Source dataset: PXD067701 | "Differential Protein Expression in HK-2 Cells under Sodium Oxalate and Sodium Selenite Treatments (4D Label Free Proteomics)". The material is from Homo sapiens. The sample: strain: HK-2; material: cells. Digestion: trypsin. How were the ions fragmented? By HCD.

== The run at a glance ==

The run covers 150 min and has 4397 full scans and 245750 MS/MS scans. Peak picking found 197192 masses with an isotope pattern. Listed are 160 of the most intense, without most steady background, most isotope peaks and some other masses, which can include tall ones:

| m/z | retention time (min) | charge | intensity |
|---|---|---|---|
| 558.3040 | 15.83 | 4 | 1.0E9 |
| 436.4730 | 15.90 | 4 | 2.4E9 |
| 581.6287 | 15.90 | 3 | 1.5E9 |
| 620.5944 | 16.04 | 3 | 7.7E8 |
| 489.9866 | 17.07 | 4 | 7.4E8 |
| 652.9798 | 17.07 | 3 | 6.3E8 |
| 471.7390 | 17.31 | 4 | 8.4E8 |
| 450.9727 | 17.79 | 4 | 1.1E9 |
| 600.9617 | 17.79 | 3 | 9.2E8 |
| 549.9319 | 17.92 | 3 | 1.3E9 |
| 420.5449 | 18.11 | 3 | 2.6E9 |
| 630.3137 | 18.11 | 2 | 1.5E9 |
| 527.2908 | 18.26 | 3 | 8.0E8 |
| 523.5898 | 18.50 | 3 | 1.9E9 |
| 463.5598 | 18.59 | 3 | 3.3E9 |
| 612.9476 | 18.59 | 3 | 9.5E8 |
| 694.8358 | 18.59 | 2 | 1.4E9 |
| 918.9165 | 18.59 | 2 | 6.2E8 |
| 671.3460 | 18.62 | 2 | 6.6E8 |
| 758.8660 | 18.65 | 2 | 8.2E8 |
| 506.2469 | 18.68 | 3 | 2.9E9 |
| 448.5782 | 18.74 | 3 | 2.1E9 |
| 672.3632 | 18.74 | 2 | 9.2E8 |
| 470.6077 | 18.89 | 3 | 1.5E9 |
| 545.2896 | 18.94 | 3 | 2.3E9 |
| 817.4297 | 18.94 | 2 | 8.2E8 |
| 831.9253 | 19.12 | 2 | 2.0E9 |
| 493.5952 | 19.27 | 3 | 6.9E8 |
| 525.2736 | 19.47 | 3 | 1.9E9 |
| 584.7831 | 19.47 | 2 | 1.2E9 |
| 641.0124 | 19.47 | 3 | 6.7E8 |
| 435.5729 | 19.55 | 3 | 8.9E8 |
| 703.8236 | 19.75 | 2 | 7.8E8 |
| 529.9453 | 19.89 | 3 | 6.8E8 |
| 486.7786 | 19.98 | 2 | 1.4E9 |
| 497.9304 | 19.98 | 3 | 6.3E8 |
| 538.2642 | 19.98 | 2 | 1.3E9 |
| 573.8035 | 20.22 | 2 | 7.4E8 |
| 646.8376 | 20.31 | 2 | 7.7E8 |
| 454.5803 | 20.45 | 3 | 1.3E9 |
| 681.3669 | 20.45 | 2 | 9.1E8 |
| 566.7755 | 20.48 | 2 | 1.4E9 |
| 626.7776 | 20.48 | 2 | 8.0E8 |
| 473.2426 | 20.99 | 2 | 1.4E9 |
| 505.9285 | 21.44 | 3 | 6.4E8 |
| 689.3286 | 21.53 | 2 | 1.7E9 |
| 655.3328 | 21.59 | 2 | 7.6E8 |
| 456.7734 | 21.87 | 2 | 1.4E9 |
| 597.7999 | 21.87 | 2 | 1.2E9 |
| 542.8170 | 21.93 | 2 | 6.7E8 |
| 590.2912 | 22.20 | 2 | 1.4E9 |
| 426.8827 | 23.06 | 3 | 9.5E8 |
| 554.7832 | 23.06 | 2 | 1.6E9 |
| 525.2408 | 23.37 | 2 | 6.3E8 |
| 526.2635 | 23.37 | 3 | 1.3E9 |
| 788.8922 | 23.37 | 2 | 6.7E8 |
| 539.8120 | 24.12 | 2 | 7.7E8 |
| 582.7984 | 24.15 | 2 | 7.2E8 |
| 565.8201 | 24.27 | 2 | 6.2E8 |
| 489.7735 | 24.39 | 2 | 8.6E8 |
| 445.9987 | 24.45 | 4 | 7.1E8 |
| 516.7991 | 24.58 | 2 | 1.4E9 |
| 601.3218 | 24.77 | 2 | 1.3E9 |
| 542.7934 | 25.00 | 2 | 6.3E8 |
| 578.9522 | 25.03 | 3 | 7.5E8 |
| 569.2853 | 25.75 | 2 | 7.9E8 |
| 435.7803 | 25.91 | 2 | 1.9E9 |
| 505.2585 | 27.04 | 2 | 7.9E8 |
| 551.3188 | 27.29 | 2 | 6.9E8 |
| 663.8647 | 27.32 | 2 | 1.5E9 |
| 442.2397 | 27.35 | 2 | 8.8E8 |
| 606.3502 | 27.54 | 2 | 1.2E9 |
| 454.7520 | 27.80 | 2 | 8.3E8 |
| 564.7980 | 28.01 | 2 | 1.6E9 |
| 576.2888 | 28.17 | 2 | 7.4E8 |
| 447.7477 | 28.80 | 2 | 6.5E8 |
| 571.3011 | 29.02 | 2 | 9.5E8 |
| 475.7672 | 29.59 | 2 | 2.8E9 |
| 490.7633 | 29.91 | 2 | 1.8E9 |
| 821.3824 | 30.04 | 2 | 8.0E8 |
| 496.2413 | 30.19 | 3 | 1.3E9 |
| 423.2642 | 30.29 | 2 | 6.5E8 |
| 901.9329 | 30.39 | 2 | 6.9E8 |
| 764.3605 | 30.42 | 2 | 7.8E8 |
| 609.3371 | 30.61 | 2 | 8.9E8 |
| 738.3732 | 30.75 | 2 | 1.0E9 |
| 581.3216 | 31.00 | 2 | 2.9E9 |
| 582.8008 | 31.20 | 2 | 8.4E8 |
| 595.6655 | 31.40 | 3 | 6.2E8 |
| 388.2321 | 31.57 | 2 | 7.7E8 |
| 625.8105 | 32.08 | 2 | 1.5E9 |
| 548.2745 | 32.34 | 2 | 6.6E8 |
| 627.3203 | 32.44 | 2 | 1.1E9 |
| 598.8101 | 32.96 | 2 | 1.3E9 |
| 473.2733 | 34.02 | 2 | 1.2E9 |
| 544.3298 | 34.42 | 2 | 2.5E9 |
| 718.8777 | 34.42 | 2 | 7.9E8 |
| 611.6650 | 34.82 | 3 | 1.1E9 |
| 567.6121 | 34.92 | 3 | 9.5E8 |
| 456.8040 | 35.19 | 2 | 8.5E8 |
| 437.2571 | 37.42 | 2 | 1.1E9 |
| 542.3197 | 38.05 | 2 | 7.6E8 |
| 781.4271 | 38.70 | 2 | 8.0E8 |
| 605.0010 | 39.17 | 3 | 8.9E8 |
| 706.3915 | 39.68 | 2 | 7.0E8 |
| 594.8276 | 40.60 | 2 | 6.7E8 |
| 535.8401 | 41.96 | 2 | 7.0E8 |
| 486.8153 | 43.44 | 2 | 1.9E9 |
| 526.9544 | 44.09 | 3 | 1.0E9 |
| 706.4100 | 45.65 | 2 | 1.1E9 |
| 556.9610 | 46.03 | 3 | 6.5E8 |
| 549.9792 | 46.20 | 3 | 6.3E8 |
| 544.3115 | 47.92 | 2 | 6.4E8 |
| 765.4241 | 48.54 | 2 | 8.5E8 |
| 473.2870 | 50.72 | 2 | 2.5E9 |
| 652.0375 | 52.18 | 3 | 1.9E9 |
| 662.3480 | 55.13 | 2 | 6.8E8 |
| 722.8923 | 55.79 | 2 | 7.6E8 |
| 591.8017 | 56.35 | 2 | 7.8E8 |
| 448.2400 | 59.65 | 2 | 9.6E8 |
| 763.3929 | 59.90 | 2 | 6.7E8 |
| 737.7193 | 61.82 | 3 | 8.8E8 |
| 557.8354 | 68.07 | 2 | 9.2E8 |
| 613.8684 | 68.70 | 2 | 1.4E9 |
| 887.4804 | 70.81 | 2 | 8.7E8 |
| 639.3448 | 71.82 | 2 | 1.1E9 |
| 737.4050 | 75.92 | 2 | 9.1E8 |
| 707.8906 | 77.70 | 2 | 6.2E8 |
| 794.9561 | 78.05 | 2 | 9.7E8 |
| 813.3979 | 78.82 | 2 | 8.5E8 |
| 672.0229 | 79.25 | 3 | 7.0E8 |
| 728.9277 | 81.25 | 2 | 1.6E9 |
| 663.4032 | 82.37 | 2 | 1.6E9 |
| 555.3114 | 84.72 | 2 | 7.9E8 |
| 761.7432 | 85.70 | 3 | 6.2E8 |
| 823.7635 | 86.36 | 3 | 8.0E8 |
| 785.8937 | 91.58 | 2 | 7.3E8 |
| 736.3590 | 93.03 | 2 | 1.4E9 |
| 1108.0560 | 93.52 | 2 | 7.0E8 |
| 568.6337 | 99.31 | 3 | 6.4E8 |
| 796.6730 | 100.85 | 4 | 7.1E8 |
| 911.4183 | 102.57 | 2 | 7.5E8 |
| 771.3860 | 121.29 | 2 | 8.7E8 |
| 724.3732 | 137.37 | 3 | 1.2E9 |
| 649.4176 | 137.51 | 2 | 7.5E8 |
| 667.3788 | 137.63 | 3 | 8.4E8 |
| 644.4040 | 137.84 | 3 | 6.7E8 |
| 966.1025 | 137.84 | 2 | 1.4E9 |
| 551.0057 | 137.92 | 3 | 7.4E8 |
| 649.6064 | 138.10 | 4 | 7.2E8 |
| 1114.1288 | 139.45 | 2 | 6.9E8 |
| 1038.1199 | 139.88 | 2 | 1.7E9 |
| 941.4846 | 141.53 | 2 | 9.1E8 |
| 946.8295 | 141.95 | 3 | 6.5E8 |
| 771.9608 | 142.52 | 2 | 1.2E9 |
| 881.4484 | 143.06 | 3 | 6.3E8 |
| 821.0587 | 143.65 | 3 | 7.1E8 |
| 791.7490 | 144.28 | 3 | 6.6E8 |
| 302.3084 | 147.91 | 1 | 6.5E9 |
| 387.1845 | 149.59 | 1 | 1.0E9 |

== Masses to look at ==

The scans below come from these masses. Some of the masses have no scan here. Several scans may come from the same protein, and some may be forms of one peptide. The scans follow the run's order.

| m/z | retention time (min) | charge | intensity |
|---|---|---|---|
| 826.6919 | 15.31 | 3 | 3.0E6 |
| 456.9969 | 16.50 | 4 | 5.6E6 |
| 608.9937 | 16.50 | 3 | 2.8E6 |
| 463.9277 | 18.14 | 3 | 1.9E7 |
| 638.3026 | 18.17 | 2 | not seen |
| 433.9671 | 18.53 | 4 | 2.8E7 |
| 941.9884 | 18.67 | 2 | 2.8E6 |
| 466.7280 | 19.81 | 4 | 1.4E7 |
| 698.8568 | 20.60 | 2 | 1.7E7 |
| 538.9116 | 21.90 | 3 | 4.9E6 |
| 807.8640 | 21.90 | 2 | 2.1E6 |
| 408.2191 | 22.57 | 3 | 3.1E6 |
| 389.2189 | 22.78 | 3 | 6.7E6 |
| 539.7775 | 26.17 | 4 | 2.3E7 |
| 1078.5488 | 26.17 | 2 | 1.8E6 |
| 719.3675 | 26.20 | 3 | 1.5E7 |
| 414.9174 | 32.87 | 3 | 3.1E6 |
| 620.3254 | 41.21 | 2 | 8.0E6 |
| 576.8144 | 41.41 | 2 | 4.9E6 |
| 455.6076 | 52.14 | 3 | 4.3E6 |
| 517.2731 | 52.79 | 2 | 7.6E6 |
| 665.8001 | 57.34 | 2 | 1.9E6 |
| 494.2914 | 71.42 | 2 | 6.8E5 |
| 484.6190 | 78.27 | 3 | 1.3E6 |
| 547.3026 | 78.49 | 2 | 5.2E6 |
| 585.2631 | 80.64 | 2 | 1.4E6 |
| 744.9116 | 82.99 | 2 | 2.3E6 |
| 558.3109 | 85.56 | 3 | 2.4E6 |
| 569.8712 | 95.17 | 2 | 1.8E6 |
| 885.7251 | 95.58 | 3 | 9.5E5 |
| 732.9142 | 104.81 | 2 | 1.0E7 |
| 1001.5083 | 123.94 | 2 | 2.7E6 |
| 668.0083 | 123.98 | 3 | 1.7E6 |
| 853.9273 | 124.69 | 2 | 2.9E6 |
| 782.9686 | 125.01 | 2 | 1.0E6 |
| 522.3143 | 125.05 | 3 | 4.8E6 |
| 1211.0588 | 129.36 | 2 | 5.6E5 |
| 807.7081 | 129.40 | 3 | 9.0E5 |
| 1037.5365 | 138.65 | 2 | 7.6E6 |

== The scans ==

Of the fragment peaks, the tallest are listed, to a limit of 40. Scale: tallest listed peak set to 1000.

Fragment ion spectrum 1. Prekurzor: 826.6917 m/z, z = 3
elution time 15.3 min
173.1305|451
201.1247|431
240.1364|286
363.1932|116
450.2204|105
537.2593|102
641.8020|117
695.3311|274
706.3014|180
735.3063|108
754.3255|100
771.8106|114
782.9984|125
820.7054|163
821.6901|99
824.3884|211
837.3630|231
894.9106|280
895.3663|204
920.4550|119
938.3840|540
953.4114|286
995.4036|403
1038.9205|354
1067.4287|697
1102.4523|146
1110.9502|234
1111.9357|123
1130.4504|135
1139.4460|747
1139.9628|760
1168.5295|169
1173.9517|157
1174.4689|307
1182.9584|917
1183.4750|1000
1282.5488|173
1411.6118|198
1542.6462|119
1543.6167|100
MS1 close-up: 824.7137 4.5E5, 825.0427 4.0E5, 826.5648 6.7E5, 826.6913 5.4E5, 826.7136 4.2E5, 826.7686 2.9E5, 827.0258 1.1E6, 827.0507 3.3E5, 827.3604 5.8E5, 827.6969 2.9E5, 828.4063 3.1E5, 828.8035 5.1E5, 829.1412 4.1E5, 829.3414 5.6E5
Peak labels:
363.1932,y3
450.2204,y4
537.2593,y5
695.3311,y7
953.4114,y9
1168.5295,y11
641.8020,y12(2+)
1411.6118,y13
706.3014,y13(2+)
1542.6462,y14
837.3630,y15(2+)
938.3840,y17(2+)
995.4036,y18(2+)
1038.9205,y19(2+)
1110.9502,y21(2+)
1139.4460,y22(2+)
1182.9584,y23(2+)
201.1247,b2
1067.4287,b11
1102.4523,y21-NH3(2+)
1130.4504,y22-H2O(2+)
1173.9517,y23-H2O(2+)
1174.4689,y23-NH3(2+)
240.1364,b3-H2O
754.3255,b15-H2O(2+)
173.1305,a2
Rank 1: ISGSGSNSDMMENSKEEGTSSSEK
Estimated probability: 99%
Competing matches: nothing close

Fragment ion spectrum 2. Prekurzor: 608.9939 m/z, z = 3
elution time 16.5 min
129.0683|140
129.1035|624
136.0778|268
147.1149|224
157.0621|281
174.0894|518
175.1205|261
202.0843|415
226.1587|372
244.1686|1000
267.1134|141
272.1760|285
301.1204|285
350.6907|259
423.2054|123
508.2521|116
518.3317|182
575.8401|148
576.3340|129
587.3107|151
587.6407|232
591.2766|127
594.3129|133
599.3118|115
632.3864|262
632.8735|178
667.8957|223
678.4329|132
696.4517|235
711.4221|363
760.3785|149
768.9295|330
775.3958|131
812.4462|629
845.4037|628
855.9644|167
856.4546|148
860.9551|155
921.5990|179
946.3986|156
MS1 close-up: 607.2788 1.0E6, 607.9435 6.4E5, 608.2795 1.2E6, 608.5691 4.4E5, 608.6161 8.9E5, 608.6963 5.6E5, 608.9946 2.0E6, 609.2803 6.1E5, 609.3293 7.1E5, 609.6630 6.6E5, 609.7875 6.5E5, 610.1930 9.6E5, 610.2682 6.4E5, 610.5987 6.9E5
Peak labels:
147.1149,y1
244.1686,y2
696.4517,y6
921.5990,y8
518.3317,y9(2+)
575.8401,y10(2+)
632.3864,y11(2+)
667.8957,y12(2+)
711.4221,y13(2+)
768.9295,y14(2+)
812.4462,y15(2+)
855.9644,y16(2+)
202.0843,b2
129.1035,y1-H2O
226.1587,y2-H2O
174.0894,a2
678.4329,internal PKPNKL
Rank 1: NSSDSAIDNPKPNKLPK
Estimated probability: 99%
Competing matches: nothing close

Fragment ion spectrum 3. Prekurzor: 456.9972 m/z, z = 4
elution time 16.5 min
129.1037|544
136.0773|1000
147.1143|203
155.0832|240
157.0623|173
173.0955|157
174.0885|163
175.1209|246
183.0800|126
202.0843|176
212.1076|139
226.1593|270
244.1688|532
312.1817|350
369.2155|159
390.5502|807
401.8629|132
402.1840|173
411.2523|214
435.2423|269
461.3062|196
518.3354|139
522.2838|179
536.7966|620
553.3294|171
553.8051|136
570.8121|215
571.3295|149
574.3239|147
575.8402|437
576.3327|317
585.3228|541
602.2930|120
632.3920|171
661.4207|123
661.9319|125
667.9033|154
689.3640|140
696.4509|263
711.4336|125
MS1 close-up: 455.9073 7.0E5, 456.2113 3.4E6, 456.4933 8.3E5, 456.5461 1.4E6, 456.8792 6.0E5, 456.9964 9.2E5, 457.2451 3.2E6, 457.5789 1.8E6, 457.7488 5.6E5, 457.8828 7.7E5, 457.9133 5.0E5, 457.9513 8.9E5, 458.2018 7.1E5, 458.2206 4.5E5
Same neutral mass as scan 2, in a different charge state and at about the same time. Shared peaks include that scan's b2, y1, y2, y6, y10(2+) and y12(2+).
Peak labels:
147.1143,y1
244.1688,y2
696.4509,y6
461.3062,y8(2+)
575.8402,y10(2+)
667.9033,y12(2+)
202.0843,b2
129.1037,y1-H2O
226.1593,y2-H2O
174.0885,a2
Rank 1: NSSDSAIDNPKPNKLPK
Estimated probability: 90%
Competing matches: nothing close

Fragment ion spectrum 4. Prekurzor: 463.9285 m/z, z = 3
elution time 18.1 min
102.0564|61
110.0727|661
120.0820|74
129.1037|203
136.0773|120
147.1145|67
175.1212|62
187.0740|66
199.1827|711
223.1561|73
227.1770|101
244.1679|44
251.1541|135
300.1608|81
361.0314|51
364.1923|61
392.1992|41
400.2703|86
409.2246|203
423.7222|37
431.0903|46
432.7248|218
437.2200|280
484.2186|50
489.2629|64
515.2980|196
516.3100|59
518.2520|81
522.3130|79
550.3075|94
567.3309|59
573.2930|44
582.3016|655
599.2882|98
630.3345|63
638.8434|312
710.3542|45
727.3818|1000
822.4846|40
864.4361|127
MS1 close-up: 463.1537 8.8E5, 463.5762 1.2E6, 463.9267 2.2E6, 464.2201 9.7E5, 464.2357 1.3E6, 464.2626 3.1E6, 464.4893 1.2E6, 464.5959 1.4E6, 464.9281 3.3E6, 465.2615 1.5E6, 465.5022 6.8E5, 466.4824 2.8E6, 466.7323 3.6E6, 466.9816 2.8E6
Peak labels:
147.1145,y1
244.1679,y2
400.2703,y3
515.2980,y4
727.3818,y6
364.1923,y6(2+)
864.4361,y7
432.7248,y7(2+)
489.2629,y8(2+)
582.3016,y10(2+)
638.8434,y11(2+)
227.1770,b2
129.1037,y1-H2O
710.3542,y6-NH3
423.7222,y7-H2O(2+)
573.2930,y10-H2O(2+)
630.3345,y11-NH3(2+)
199.1827,a2
187.0740,internal GE
223.1561,internal LH-CO
251.1541,internal LH
300.1608,internal IGE
437.2200,internal GELH
484.2186,internal PDDR
102.0564,Imm-E
110.0727,Imm-H
Rank 1: IIGELHPDDRPK
Estimated probability: 99%
Competing matches: nothing close

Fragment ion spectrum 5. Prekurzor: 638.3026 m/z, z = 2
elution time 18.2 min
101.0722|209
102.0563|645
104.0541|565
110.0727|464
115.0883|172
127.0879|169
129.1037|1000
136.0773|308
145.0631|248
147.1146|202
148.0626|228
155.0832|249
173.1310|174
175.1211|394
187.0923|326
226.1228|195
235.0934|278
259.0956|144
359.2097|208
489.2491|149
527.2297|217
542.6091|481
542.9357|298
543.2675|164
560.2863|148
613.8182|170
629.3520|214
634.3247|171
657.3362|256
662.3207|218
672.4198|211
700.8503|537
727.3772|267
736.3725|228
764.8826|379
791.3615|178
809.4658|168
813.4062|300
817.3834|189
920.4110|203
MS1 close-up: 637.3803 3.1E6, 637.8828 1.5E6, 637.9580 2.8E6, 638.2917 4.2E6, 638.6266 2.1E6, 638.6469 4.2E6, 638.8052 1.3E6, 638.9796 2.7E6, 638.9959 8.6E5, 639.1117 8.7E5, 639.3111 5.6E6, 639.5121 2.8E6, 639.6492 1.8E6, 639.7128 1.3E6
Peak labels:
175.1211,y1
489.2491,y4
560.2863,y5
817.3834,y7
102.0563,a1
101.0722,Imm-Q
Rank 1: ESLEQEAANER
Estimated probability: 55%
Competing matches: nothing close

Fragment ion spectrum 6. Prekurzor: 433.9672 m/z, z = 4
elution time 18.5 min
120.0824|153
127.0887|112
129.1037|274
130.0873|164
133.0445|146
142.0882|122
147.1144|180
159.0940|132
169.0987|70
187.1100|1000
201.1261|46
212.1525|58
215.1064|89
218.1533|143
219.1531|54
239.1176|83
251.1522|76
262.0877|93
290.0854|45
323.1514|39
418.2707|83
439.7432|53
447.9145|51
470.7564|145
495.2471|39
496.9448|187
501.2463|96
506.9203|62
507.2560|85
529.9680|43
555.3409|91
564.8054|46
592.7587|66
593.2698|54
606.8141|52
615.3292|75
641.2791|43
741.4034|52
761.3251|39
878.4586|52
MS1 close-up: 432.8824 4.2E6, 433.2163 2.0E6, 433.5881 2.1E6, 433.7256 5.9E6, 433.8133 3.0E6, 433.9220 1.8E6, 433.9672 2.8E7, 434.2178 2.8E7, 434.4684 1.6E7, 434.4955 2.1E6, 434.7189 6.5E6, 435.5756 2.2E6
Peak labels:
147.1144,y1
218.1533,y2
418.2707,y4
555.3409,y5
741.4034,y6
878.4586,y7
439.7432,y7(2+)
564.8054,y9(2+)
615.3292,y10(2+)
506.9203,y12(3+)
215.1064,b2
129.1037,y1-H2O
130.0873,y1-NH3
201.1261,y2-NH3
606.8141,y10-NH3(2+)
187.1100,a2
239.1176,internal TH
251.1522,internal HL
262.0877,internal C(cam)E-CO
290.0854,internal C(cam)E
133.0445,Imm-C(cam)
159.0940,Imm-W
507.2560,y12(3+) isotope
Rank 1: DVC(cam)ETHLHWHTVAK
Estimated probability: 99%
Competing matches: nothing close

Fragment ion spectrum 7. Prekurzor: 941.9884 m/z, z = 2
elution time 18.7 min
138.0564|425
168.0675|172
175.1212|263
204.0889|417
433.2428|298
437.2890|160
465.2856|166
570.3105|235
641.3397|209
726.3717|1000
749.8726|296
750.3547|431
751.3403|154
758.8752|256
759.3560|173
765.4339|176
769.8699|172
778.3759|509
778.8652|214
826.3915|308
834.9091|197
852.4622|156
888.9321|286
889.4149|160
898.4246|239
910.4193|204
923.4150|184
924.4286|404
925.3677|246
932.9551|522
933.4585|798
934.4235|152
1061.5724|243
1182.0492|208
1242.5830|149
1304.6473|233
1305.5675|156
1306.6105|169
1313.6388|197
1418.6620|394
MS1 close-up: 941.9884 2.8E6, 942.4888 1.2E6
Peak labels:
433.2428,y4
570.3105,y5
641.3397,y6
1304.6473,y12
1418.6620,y13
778.3759,y14(2+)
834.9091,y15(2+)
465.2856,b4
1313.6388,b12
769.8699,y14-NH3(2+)
826.3915,y15-NH3(2+)
437.2890,a4
932.9551,precursor-H2O(2+)
933.4585,precursor-NH3(2+)
Rank 1: LTLHNNEGSYLAHTQGK
Estimated probability: 90%
Competing matches: nothing close

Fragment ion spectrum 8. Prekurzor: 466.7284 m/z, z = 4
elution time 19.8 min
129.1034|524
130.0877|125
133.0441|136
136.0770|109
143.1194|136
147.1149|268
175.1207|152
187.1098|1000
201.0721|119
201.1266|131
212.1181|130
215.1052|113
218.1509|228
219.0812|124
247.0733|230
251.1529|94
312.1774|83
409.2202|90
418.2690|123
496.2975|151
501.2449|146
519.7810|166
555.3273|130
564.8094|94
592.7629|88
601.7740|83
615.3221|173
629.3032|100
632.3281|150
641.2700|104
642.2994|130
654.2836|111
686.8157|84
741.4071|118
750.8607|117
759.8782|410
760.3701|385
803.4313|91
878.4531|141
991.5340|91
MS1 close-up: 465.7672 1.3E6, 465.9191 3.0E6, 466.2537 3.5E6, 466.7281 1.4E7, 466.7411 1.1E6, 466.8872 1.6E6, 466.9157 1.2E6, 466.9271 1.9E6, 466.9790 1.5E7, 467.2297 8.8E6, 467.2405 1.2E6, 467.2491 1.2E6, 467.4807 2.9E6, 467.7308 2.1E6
Relative to scan 6, the neutral mass is about 131.04 Da heavier. Recurring here: that scan's y1, y2, y4, y5, y6, y7, y9(2+) and y10(2+).
Peak labels:
147.1149,y1
218.1509,y2
418.2690,y4
555.3273,y5
741.4071,y6
878.4531,y7
991.5340,y8
564.8094,y9(2+)
615.3221,y10(2+)
759.8782,y12(2+)
247.0733,b2
129.1034,y1-H2O
130.0877,y1-NH3
201.1266,y2-NH3
750.8607,y12-H2O(2+)
219.0812,a2
409.2202,internal HTVA
133.0441,Imm-C(cam)
Rank 1: MDVC(cam)ETHLHWHTVAK
Estimated probability: 99%
Competing matches: nothing close

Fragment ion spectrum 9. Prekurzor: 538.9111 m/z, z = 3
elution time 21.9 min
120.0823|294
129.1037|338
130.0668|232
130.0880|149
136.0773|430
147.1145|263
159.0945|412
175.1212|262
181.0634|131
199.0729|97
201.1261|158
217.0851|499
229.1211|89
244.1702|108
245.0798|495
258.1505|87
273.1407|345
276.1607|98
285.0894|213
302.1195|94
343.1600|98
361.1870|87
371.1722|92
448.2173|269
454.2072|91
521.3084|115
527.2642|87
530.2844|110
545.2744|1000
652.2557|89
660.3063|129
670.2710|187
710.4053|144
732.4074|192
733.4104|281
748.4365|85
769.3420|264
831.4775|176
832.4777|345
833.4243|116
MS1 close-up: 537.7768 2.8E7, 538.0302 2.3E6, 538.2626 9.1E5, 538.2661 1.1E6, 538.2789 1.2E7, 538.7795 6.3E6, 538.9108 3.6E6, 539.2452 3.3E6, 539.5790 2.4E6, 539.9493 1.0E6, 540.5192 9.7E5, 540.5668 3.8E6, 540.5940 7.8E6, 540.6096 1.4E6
Peak labels:
175.1212,y1
361.1870,y3
448.2173,y4
545.2744,y5
273.1407,y5(2+)
660.3063,y6
670.2710,b7
769.3420,b8
527.2642,y5-H2O
652.2557,b7-H2O
159.0945,Imm-W
Rank 1: GGEAHSMVWDPSGER
Estimated probability: 99%
Competing matches: nothing close

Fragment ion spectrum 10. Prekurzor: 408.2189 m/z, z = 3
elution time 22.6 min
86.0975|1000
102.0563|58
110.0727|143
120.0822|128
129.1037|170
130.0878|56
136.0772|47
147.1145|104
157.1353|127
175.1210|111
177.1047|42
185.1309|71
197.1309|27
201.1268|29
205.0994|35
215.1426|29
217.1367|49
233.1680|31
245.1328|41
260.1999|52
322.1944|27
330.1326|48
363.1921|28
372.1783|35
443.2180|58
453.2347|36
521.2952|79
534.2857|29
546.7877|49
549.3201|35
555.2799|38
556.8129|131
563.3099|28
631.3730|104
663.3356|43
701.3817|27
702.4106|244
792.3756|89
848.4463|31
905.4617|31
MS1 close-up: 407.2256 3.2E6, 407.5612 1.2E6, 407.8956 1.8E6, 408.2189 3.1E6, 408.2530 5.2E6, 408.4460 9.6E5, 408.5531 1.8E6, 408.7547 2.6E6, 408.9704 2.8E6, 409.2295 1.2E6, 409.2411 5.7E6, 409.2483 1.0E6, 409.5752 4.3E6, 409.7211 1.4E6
Peak labels:
175.1210,y1
534.2857,y4
663.3356,y5
792.3756,y6
905.4617,y7
453.2347,y7(2+)
555.2799,y9(2+)
177.1047,internal GF-CO
205.0994,internal GF
330.1326,internal EEA
372.1783,internal IEE
443.2180,internal IEEA
86.0975,Imm-L/I
102.0563,Imm-E
120.0822,Imm-F
Rank 1: IGFIEEAC(cam)KR
Estimated probability: 95%
Competing matches: nothing close

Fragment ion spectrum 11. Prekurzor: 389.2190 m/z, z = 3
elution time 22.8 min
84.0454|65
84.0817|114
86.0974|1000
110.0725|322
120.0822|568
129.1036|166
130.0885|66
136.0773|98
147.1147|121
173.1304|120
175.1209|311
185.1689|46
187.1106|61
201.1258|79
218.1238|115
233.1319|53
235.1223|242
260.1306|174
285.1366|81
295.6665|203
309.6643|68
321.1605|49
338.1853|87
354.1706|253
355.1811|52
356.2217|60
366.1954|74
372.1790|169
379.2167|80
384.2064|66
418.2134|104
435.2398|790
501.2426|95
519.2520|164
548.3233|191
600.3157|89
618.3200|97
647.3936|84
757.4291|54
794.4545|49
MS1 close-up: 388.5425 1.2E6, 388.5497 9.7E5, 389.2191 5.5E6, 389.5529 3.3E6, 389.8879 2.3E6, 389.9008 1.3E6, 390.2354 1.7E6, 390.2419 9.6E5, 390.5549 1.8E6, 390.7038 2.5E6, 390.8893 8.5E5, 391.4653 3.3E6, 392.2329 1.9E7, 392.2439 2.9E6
Peak labels:
175.1209,y1
338.1853,y2
435.2398,y3
218.1238,y3(2+)
548.3233,y4
647.3936,y5
235.1223,b2
372.1790,b3
519.2520,b4
260.1306,b4(2+)
618.3200,b5
309.6643,b5(2+)
321.1605,y2-NH3
418.2134,y3-NH3
354.1706,b3-H2O
501.2426,b4-H2O
600.3157,b5-H2O
285.1366,internal HF
384.2064,internal HFV
86.0974,Imm-L/I
110.0725,Imm-H
120.0822,Imm-F
136.0773,Imm-Y
Rank 1: HPHFVIPYR
Estimated probability: 99%
Competing matches: nothing close

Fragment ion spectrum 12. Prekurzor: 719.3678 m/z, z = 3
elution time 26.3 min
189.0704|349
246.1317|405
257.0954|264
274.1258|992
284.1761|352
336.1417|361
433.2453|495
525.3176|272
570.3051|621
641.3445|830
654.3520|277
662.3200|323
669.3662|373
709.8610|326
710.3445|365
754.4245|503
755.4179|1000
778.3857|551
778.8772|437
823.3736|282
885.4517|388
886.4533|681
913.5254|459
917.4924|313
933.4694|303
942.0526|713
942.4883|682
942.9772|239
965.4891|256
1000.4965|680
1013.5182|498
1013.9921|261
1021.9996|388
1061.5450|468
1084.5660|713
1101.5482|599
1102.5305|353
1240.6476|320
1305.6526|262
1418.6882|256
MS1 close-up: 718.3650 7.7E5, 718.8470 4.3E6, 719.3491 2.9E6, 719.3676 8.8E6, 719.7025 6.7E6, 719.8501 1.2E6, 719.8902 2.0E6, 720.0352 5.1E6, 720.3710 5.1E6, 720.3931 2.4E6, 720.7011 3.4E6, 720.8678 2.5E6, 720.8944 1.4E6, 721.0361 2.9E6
Relative to scan 7, this peptide measures about 273.12 Da heavier. The peaks in common include scan 7's y4, y5, y6, y13 and y14(2+).
Peak labels:
433.2453,y4
570.3051,y5
641.3445,y6
754.4245,y7
917.4924,y8
1061.5450,y10
1418.6882,y13
778.3857,y14(2+)
885.4517,y16(2+)
1021.9996,y18(2+)
274.1258,b2
933.4694,y17-NH3(2+)
246.1317,a2
Rank 1: LC(cam)LTLHNNEGSYLAHTQGK
Estimated probability: 99%
Competing matches: nothing close

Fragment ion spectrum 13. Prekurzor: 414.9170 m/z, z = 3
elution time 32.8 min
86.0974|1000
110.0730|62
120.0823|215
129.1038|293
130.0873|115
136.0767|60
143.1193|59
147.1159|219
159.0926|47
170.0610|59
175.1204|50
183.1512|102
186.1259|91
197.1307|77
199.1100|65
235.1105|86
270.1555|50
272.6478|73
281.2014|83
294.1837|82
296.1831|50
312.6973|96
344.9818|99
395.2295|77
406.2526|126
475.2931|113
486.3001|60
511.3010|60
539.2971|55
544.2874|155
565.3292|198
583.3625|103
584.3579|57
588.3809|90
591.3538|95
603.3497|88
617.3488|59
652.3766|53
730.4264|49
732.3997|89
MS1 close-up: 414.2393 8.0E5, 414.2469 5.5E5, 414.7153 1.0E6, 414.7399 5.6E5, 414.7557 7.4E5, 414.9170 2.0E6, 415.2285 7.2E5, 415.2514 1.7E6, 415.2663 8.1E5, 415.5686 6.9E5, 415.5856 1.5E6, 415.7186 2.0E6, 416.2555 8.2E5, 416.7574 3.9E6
Peak labels:
147.1159,y1
294.1837,y2
395.2295,y3
591.3538,y5
296.1831,y5(2+)
565.3292,y10(2+)
539.2971,b5
270.1555,b5(2+)
652.3766,b6
129.1038,y1-H2O
130.0873,y1-NH3
732.3997,b7-NH3
143.1193,a2
511.3010,a5
197.1307,internal PV
86.0974,Imm-L/I
120.0823,Imm-F
Rank 1: LGDRPIPVTFK
Estimated probability: 99%
Competing matches: nothing close

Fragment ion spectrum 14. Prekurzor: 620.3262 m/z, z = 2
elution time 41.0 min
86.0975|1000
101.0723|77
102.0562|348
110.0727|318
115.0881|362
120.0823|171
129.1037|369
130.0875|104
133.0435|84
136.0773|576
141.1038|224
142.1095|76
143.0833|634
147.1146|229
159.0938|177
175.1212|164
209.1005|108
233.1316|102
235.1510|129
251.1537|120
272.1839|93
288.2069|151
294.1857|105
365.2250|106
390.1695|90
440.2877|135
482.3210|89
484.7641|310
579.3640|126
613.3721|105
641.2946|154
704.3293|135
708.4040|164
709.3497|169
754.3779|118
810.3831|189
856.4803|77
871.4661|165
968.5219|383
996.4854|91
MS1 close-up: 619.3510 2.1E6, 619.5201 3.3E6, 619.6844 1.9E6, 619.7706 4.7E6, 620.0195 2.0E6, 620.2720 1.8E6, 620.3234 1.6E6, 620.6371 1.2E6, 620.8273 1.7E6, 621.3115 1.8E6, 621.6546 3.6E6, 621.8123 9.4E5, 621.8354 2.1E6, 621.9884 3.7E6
Peak labels:
147.1146,y1
294.1857,y2
365.2250,y3
708.4040,y6
871.4661,y7
968.5219,y8
484.7641,y8(2+)
143.0833,b2
129.1037,y1-H2O
130.0875,y1-NH3
115.0881,a2
390.1695,internal EPY
86.0975,Imm-L/I
102.0562,Imm-E
120.0823,Imm-F
136.0773,Imm-Y
Rank 1: AAEPYETIAFK
Estimated probability: 99%
Competing matches: nothing close

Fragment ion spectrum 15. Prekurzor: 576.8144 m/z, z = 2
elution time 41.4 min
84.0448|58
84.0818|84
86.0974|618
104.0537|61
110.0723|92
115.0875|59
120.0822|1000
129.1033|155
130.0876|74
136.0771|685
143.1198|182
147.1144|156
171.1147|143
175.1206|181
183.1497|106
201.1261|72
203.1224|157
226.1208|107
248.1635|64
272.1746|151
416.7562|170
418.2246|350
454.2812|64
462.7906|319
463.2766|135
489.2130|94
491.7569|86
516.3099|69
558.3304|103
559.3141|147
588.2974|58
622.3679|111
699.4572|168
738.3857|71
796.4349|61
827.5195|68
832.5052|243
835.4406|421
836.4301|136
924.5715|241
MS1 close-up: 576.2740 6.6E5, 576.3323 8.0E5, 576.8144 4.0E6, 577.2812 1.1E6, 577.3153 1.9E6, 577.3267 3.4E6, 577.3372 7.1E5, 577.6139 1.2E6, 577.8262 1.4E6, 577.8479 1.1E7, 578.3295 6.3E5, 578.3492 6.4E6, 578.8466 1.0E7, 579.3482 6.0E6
Peak labels:
147.1144,y1
248.1635,y2
738.3857,y6
835.4406,y7
418.2246,y7(2+)
491.7569,y8(2+)
171.1147,b2
129.1033,y1-H2O
130.0876,y1-NH3
143.1198,a2
201.1261,internal VT
489.2130,internal PNNY
84.0818,Imm-K-NH3
86.0974,Imm-L/I
120.0822,Imm-F
136.0771,Imm-Y
Rank 1: GLFPNNYVTK
Estimated probability: 99%
Competing matches: nothing close

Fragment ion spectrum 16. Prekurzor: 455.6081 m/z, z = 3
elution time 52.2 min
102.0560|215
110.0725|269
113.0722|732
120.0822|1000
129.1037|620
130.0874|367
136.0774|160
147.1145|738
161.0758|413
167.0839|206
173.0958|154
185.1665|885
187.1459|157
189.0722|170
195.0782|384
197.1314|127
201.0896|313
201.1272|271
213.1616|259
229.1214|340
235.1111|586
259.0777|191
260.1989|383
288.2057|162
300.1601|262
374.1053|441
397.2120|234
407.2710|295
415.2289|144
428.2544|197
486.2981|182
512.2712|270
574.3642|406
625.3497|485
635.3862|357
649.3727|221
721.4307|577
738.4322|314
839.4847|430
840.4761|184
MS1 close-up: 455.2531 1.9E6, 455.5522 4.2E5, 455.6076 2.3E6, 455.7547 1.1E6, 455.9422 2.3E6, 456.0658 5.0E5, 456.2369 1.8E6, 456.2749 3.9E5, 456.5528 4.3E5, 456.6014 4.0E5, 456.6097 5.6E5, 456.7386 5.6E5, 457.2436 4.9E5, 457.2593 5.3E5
Peak labels:
147.1145,y1
512.2712,y4
625.3497,y5
738.4322,y6
839.4847,y7
213.1616,b2
129.1037,y1-H2O
130.0874,y1-NH3
185.1665,a2
300.1601,internal VEA
102.0560,Imm-E
110.0725,Imm-H
Rank 1: IVEALTLLNNHK
Estimated probability: 90%
Competing matches: nothing close

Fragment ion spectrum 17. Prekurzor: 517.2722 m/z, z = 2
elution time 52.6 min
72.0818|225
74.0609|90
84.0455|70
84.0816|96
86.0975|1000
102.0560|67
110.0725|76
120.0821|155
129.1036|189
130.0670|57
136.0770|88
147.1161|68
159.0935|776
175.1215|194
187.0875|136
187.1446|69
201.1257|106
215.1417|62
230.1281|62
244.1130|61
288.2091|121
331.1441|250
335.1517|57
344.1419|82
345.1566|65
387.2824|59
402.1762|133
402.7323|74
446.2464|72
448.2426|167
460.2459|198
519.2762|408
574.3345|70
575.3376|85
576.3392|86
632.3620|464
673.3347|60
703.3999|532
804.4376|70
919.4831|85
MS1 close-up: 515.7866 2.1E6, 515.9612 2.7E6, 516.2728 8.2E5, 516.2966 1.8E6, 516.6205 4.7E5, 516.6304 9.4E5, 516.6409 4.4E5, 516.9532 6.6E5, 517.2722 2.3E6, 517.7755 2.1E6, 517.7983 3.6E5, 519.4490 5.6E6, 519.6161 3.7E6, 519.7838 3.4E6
Peak labels:
175.1215,y1
335.1517,y2
448.2426,y3
519.2762,y4
632.3620,y5
703.3999,y6
331.1441,b3
402.1762,b4
244.1130,internal GW
86.0975,Imm-L/I
159.0935,Imm-W
Rank 1: SGWALALC(cam)R
Estimated probability: 99%
Competing matches: nothing close

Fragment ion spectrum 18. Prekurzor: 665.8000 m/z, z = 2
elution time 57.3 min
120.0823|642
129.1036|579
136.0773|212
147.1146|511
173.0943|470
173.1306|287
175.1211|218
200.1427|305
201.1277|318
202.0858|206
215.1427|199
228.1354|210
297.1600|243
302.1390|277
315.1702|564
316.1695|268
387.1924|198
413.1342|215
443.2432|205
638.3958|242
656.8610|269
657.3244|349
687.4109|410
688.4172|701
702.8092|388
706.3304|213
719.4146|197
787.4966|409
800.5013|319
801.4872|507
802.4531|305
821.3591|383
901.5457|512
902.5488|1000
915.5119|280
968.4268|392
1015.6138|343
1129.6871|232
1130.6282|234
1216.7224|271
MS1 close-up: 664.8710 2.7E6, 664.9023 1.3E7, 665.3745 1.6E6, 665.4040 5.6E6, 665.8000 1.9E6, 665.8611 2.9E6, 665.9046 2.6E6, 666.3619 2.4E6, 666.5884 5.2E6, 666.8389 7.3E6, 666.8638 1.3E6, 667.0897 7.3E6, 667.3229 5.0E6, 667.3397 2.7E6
Peak labels:
175.1211,y1
706.3304,y5
821.3591,y6
968.4268,y7
120.0823,Imm-F
Rank 1: GASFFDIEEC(cam)R
Estimated probability: 75%
Competing matches: nothing close

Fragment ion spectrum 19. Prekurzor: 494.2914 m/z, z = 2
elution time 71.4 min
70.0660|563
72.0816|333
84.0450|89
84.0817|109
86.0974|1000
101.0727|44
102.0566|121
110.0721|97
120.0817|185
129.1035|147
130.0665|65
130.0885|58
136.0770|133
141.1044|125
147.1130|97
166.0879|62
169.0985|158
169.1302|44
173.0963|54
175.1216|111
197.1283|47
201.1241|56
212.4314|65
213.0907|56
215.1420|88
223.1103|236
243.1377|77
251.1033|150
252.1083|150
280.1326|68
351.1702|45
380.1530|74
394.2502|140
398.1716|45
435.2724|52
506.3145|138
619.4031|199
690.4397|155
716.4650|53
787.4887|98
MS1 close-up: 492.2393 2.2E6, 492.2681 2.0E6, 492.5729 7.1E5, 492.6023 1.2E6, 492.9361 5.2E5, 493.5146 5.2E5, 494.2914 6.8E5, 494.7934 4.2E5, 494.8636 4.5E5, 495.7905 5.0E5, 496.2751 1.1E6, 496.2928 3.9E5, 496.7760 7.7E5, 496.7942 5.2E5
Peak labels:
175.1216,y1
435.2724,y3
506.3145,y4
619.4031,y5
690.4397,y6
787.4887,y7
394.2502,y7(2+)
280.1326,b3-H2O
351.1702,b4-H2O
102.0566,a1
173.0963,a2
141.1044,internal AP-CO
169.0985,internal AP
70.0660,Imm-P
84.0450,Imm-E-H2O
86.0974,Imm-L/I
120.0817,Imm-F
Rank 1: EAPALAFLR
Estimated probability: 99%
Competing matches: nothing close

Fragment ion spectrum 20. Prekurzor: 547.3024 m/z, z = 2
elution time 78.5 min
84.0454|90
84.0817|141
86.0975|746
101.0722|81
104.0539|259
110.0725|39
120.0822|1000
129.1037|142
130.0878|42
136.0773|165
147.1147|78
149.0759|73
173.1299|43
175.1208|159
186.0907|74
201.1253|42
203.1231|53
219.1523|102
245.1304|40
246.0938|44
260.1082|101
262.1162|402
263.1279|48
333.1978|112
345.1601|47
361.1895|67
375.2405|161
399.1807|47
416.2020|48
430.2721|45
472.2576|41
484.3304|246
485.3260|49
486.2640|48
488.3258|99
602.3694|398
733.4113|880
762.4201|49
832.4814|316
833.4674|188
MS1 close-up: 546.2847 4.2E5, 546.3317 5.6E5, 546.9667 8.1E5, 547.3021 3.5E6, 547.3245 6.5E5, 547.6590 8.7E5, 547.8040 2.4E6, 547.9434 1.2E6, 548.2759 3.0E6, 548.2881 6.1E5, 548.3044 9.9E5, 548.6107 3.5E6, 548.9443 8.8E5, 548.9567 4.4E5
Peak labels:
175.1208,y1
375.2405,y3
488.3258,y4
602.3694,y5
733.4113,y6
832.4814,y7
361.1895,b4
245.1304,y2-NH3
333.1978,a4
173.1299,internal LS-CO
201.1253,internal LS
246.0938,internal MN
86.0975,Imm-L/I
104.0539,Imm-M
120.0822,Imm-F
Rank 1: GGFVMNILSR
Estimated probability: 99%
Competing matches: nothing close

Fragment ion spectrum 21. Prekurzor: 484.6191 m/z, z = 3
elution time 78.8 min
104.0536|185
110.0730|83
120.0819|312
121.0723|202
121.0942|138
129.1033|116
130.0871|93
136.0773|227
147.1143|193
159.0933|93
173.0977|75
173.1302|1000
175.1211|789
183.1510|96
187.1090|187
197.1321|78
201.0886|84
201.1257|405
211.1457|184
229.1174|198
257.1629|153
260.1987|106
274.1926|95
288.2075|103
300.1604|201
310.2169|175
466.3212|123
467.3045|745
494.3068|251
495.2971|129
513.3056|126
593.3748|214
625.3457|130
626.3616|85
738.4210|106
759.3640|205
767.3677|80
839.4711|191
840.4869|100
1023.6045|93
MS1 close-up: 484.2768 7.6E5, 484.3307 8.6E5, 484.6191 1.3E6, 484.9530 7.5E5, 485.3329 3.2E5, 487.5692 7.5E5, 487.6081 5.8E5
Compared with scan 16, the neutral mass is about 87.03 Da heavier. Recurring here: that scan's y1, y5 and y7.
Peak labels:
147.1143,y1
625.3457,y5
839.4711,y7
1023.6045,y9
626.3616,y11(2+)
201.1257,b2
129.1033,y1-H2O
130.0871,y1-NH3
173.1302,a2
300.1604,internal VEA
110.0730,Imm-H
Rank 1: SIVEALTLLNNHK
Estimated probability: 99%
Competing matches: nothing close

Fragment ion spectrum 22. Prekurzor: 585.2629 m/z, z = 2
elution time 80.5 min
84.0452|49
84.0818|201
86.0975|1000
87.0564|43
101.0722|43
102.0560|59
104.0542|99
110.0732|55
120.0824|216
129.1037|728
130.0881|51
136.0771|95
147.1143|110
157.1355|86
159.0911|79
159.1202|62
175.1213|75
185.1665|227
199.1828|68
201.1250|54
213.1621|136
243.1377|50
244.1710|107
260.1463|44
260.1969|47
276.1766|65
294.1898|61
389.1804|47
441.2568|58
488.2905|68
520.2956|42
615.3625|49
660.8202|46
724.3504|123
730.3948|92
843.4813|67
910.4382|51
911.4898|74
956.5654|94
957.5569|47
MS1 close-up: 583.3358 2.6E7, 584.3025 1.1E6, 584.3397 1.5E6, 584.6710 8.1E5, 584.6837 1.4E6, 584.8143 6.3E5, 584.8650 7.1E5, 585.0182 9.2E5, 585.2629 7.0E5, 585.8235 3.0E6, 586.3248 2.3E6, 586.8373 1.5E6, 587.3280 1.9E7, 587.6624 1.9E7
Peak labels:
175.1213,y1
724.3504,y5
910.4382,y6
84.0452,Imm-E-H2O
102.0560,Imm-E
120.0824,Imm-F
159.0911,Imm-W
Rank 1: DGSWSEWFR
Estimated probability: 60%
Competing matches: nothing close

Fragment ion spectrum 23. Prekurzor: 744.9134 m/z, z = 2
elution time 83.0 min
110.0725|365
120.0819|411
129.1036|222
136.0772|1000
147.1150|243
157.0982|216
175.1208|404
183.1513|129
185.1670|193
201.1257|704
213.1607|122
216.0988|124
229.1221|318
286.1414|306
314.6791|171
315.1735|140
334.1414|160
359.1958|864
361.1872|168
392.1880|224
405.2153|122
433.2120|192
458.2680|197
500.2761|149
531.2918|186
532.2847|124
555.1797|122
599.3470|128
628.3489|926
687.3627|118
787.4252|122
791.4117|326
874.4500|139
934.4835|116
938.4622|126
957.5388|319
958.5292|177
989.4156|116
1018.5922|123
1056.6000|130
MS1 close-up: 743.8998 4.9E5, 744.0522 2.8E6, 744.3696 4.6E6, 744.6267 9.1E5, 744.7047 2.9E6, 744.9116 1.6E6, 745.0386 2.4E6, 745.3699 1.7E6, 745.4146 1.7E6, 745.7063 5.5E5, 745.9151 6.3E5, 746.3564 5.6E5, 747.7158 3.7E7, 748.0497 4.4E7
Peak labels:
147.1150,y1
359.1958,y3
458.2680,y4
957.5388,y9
1056.6000,y10
157.0982,b2
286.1414,b3
433.2120,b4
532.2847,b5
129.1036,a2
405.2153,a4
334.1414,internal GEF
120.0819,Imm-F
Rank 1: VGEFVSDALLVPDK
Estimated probability: 99%
Competing matches: nothing close

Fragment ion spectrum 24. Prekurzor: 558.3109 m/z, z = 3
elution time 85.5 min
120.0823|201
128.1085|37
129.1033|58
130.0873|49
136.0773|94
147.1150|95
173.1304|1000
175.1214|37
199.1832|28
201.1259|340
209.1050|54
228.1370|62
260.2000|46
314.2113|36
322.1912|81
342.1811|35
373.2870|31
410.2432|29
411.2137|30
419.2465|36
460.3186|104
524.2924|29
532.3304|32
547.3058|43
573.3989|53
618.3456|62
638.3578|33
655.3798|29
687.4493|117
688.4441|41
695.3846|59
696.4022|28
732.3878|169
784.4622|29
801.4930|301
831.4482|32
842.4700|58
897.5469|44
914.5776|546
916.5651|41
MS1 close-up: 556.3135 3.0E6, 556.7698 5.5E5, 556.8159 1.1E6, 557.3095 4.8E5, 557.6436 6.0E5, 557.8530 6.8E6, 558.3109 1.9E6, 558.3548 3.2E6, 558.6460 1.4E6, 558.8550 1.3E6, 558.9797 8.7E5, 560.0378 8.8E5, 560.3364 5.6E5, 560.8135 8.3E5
Peak labels:
175.1214,y1
547.3058,y4
618.3456,y5
732.3878,y6
831.4482,y7
209.1050,b2
322.1912,b3
419.2465,b4
532.3304,b5
695.3846,b6
842.4700,b7
120.0823,Imm-F
136.0773,Imm-Y
Rank 1: AHIPLYFVNAQFPR
Estimated probability: 99%
Competing matches: nothing close

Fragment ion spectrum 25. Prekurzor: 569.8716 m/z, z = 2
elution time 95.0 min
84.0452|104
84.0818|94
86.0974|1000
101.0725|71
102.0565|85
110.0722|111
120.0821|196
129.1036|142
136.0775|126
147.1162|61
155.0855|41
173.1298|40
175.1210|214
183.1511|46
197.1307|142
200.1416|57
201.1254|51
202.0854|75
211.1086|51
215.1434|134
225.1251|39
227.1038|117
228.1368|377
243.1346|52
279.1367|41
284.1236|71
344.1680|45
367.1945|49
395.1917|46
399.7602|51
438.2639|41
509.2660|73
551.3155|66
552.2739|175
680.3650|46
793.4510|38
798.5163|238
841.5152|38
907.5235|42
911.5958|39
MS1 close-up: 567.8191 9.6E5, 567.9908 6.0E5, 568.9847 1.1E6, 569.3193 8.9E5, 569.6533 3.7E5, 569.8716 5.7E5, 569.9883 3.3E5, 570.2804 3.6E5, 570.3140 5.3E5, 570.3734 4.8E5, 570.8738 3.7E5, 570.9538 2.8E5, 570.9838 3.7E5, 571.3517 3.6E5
Peak labels:
147.1162,y1
798.5163,y7
399.7602,y7(2+)
911.5958,y8
228.1368,b2
438.2639,b4
129.1036,y1-H2O
211.1086,b2-NH3
200.1416,a2
197.1307,internal PV
84.0452,Imm-Q-NH3
84.0818,Imm-K-NH3
86.0974,Imm-L/I
101.0725,Imm-Q
Rank 1: INLPVLQLTK
Estimated probability: 55%
Competing matches: nothing close

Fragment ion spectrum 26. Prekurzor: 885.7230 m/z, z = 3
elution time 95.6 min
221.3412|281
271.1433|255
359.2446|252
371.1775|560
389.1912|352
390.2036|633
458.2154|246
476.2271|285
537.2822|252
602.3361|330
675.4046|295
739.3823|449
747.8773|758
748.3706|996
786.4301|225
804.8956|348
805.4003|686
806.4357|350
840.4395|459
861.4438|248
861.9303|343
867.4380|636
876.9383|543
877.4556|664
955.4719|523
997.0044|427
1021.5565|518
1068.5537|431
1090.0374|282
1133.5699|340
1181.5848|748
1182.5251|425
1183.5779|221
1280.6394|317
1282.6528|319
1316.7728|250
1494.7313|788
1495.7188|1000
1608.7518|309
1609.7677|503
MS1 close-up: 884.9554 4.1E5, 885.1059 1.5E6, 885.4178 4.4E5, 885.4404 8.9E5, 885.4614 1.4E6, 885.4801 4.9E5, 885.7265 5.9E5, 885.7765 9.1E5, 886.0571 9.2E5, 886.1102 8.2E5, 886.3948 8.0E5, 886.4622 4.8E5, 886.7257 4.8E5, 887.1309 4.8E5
Peak labels:
675.4046,y6
806.4357,y7
1181.5848,y11
1280.6394,y12
Rank 1: NNFDTEEYC(cam)MAVC(cam)GSAMSQSLLK
Estimated probability: 60%
Competing matches: nothing close

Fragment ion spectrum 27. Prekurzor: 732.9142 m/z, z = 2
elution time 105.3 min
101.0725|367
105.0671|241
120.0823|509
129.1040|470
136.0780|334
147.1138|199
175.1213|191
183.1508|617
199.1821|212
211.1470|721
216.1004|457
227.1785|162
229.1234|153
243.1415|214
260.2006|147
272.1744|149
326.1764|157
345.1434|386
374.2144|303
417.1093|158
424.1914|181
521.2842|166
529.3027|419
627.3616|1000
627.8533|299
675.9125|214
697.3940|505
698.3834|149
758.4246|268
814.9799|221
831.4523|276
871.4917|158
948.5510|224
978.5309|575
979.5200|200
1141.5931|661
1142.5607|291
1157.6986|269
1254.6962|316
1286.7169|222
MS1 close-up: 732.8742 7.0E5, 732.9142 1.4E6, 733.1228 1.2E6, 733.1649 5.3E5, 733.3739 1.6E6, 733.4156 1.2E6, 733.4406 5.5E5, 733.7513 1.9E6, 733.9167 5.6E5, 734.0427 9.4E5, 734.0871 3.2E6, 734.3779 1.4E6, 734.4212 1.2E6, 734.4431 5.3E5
Against scan 24, this peptide measures about 208.10 Da lighter. Recurring here: scan 24's y1 and y7. Shifted by that mass: scan 24's b4 to 211.1470 (b2 here).
Peak labels:
175.1213,y1
272.1744,y2
831.4523,y7
978.5309,y8
1141.5931,y9
211.1470,b2
183.1508,a2
374.2144,internal PLY
521.2842,internal PLYF
101.0725,Imm-Q
120.0823,Imm-F
136.0780,Imm-Y
Rank 1: IPLYFVNAQFPR
Estimated probability: 99%
Competing matches: nothing close

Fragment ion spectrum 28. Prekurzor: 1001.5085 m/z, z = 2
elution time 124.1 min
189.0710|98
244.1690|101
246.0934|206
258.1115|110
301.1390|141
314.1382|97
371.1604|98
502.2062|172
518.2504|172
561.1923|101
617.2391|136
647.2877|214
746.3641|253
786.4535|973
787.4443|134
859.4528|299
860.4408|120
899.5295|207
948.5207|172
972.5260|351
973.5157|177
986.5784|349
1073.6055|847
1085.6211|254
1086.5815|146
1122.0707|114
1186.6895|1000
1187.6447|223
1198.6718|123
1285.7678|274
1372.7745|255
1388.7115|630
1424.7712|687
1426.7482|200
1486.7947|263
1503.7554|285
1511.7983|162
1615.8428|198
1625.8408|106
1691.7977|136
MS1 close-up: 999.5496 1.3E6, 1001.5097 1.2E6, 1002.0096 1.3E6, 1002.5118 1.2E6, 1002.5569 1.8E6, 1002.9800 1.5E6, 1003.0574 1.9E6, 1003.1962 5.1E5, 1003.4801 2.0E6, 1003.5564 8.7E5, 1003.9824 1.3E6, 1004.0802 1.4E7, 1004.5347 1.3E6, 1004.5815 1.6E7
Peak labels:
244.1690,y2
518.2504,y4
647.2877,y5
746.3641,y6
859.4528,y7
972.5260,y8
1085.6211,y9
1198.6718,y10
1424.7712,y12
1511.7983,y13
1625.8408,y14
189.0710,b2
246.0934,b3
561.1923,b6-NH3
314.1382,internal SPE
Rank 1: GMGMNSPELLLLVENC(cam)PK
Estimated probability: 99%
Competing matches: nothing close

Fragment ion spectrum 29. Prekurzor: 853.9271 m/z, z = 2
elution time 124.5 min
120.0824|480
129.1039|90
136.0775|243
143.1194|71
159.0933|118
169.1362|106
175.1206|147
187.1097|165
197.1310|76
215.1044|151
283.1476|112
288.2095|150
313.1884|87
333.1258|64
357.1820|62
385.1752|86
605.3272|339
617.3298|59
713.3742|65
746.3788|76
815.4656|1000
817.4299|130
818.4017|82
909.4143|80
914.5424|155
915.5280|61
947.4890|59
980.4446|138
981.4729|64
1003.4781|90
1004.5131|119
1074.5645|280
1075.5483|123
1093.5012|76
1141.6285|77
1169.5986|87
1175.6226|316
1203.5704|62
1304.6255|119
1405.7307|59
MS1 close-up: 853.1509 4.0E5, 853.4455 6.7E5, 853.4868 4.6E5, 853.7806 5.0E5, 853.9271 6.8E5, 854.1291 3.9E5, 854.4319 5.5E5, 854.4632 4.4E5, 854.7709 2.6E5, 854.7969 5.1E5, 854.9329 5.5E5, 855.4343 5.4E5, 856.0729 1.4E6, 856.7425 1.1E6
Peak labels:
175.1206,y1
605.3272,y4
815.4656,y6
914.5424,y7
1074.5645,y8
1175.6226,y9
215.1044,b2
385.1752,b4-H2O
187.1097,a2
169.1362,internal VP-CO
197.1310,internal VP
120.0824,Imm-F
159.0933,Imm-W
Rank 1: DVSTETC(cam)VPLPWFR
Estimated probability: 99%
Competing matches: nothing close

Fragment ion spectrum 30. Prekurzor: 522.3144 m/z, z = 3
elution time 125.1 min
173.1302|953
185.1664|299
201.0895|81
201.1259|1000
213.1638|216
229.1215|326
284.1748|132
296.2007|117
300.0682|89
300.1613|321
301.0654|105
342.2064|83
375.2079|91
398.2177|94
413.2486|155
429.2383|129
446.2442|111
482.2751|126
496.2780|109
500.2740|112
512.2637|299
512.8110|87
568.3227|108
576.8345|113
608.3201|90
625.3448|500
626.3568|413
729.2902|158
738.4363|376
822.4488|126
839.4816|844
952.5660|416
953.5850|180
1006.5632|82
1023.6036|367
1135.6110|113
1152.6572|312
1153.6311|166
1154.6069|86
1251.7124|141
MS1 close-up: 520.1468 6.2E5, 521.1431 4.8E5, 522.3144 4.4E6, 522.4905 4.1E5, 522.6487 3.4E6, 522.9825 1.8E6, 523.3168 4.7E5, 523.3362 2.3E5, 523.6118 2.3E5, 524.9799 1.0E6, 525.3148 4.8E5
Compared with scan 21, this peptide measures about 113.09 Da heavier. Shared peaks include that scan's y5, y7, y9 and y11(2+).
Peak labels:
284.1748,y2
398.2177,y3
512.2637,y4
625.3448,y5
738.4363,y6
839.4816,y7
952.5660,y8
1023.6036,y9
1152.6572,y10
576.8345,y10(2+)
1251.7124,y11
626.3568,y11(2+)
201.1259,b2
608.3201,y5-NH3
822.4488,y7-NH3
1006.5632,y9-NH3
1135.6110,y10-NH3
568.3227,y10-NH3(2+)
296.2007,b3-H2O
173.1302,a2
185.1664,internal IV-CO
201.0895,internal EA
213.1638,internal IV
229.1215,internal VE
342.2064,internal IVE
429.2383,internal SIVE
Rank 1: ISIVEALTLLNNHK
Estimated probability: 99%
Competing matches: nothing close

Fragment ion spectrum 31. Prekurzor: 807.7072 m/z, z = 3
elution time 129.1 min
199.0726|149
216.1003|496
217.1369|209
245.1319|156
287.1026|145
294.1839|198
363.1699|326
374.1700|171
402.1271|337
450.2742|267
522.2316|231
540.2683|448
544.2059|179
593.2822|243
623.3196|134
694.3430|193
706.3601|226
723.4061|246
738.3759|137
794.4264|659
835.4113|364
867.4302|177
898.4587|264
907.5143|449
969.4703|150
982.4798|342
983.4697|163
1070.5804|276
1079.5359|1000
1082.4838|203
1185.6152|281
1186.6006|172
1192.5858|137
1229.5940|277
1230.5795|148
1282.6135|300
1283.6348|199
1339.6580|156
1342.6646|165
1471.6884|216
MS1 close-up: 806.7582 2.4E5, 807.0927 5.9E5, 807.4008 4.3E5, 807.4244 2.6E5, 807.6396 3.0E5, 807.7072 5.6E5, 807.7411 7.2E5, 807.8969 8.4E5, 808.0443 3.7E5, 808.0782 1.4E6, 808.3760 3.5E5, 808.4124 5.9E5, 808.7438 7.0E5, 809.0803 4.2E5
Peak labels:
623.3196,y5
694.3430,y6
898.4587,y8
969.4703,y9
593.2822,y11(2+)
1282.6135,y12
199.0726,b2-H2O
Rank 1: DTASPYEMMLPSEAGFAEYVGR
Estimated probability: 90%
Competing matches: nothing close

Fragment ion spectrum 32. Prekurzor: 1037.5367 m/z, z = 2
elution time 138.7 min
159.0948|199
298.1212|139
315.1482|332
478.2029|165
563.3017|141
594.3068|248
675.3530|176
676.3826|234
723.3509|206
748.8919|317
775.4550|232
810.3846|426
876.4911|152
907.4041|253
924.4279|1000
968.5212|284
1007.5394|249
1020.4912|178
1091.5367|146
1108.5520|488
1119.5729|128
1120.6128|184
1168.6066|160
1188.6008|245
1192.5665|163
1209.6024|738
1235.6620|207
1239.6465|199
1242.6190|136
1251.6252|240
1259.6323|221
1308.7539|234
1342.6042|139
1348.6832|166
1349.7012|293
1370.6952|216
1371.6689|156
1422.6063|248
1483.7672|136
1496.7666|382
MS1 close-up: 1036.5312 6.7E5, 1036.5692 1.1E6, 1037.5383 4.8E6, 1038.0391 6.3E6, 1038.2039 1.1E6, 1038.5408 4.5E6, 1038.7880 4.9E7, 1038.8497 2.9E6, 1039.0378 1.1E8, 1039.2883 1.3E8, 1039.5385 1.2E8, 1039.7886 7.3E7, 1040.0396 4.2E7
Peak labels:
968.5212,y8
1168.6066,y10
1239.6465,y11
1370.6952,y12
1483.7672,y13
315.1482,b2
298.1212,b2-NH3
159.0948,a1
Rank 1: WQYLLMAAEPYETIAFK
Estimated probability: 90%
Competing matches: nothing close

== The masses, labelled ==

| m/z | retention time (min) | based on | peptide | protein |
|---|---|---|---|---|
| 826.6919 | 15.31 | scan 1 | ISGSGSNSDMMENSKEEGTSSSEK | ATRX |
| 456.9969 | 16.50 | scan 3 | NSSDSAIDNPKPNKLPK | ATRX |
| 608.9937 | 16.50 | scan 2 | NSSDSAIDNPKPNKLPK | ATRX |
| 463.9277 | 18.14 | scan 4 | IIGELHPDDRPK | CYB5A |
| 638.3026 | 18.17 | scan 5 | ESLEQEAANER (uncertain) | APP, if the peptide is right |
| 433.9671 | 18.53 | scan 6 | DVC(cam)ETHLHWHTVAK | APP |
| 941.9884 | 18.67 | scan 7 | LTLHNNEGSYLAHTQGK | SF3A2 |
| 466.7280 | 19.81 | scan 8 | MDVC(cam)ETHLHWHTVAK | APP |
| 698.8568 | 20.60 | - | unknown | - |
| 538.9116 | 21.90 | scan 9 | GGEAHSMVWDPSGER | AAAS |
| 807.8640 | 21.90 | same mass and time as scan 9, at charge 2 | GGEAHSMVWDPSGER | AAAS |
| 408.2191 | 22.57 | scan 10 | IGFIEEAC(cam)KR | SYMPK |
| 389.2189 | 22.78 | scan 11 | HPHFVIPYR | APP |
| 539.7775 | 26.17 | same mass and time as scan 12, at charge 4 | LC(cam)LTLHNNEGSYLAHTQGK | SF3A2 |
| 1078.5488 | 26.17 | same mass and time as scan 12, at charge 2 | LC(cam)LTLHNNEGSYLAHTQGK | SF3A2 |
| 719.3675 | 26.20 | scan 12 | LC(cam)LTLHNNEGSYLAHTQGK | SF3A2 |
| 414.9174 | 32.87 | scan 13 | LGDRPIPVTFK | TRABD |
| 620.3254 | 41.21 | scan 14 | AAEPYETIAFK | SF3A2 |
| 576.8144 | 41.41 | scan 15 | GLFPNNYVTK | MYO1E |
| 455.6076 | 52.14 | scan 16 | IVEALTLLNNHK | NDUFAF4 |
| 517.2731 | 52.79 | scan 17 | SGWALALC(cam)R | AAAS |
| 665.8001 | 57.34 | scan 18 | GASFFDIEEC(cam)R (uncertain) | TST, if the peptide is right |
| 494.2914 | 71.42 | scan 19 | EAPALAFLR | LRRC8A |
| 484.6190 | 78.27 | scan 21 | SIVEALTLLNNHK | NDUFAF4 |
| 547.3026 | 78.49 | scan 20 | GGFVMNILSR | SYMPK |
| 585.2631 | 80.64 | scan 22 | DGSWSEWFR (uncertain) | TST, if the peptide is right |
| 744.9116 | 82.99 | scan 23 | VGEFVSDALLVPDK | APP |
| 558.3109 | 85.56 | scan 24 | AHIPLYFVNAQFPR | AAAS |
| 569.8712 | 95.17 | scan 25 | INLPVLQLTK (uncertain) | AAAS, if the peptide is right |
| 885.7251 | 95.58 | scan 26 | NNFDTEEYC(cam)MAVC(cam)GSAMSQSLLK (uncertain) | APP, if the peptide is right |
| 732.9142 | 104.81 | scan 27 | IPLYFVNAQFPR | AAAS |
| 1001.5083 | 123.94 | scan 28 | GMGMNSPELLLLVENC(cam)PK | SYMPK |
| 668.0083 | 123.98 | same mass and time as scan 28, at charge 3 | GMGMNSPELLLLVENC(cam)PK | SYMPK |
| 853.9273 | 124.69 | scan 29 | DVSTETC(cam)VPLPWFR | AAAS |
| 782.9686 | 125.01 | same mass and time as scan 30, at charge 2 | ISIVEALTLLNNHK | NDUFAF4 |
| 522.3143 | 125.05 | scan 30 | ISIVEALTLLNNHK | NDUFAF4 |
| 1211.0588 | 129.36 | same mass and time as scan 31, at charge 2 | DTASPYEMMLPSEAGFAEYVGR | TST |
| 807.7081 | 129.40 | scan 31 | DTASPYEMMLPSEAGFAEYVGR | TST |
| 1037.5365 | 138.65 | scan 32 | WQYLLMAAEPYETIAFK | SF3A2 |

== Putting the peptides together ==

- Scans 1, 2 and 3: 2 peptides of Transcriptional regulator ATRX (ATRX, P46100). These scans cover residues 47-70 and 702-718 of its 2492 residues.
- Scans 6, 8, 11 and 23: 4 peptides of Amyloid-beta precursor protein (APP, P05067). These scans cover residues 108-116, 119-132 and 141-155 of its 770 residues. Scans 5 and 26 may belong here too.
- Scans 7, 12, 14 and 32: 4 peptides of Splicing factor 3A subunit 2 (SF3A2, Q15428). These scans cover residues 58-76 and 166-182 of its 464 residues.
- Scans 9, 17, 24, 27 and 29: 5 peptides of Aladin (AAAS, Q9NRG9). These scans cover residues 111-119, 273-286, 396-410 and 480-493 of its 546 residues. Scan 25 may belong here too.
- Scans 10, 20 and 28: 3 peptides of Symplekin (SYMPK, Q92797). These scans cover residues 93-102, 833-850 and 1013-1022 of its 1274 residues.
- Scans 16, 21 and 30: 3 peptides of NADH dehydrogenase [ubiquinone] 1 alpha subcomplex assembly factor 4 (NDUFAF4, Q9P032). These scans cover residues 114-127 of its 175 residues.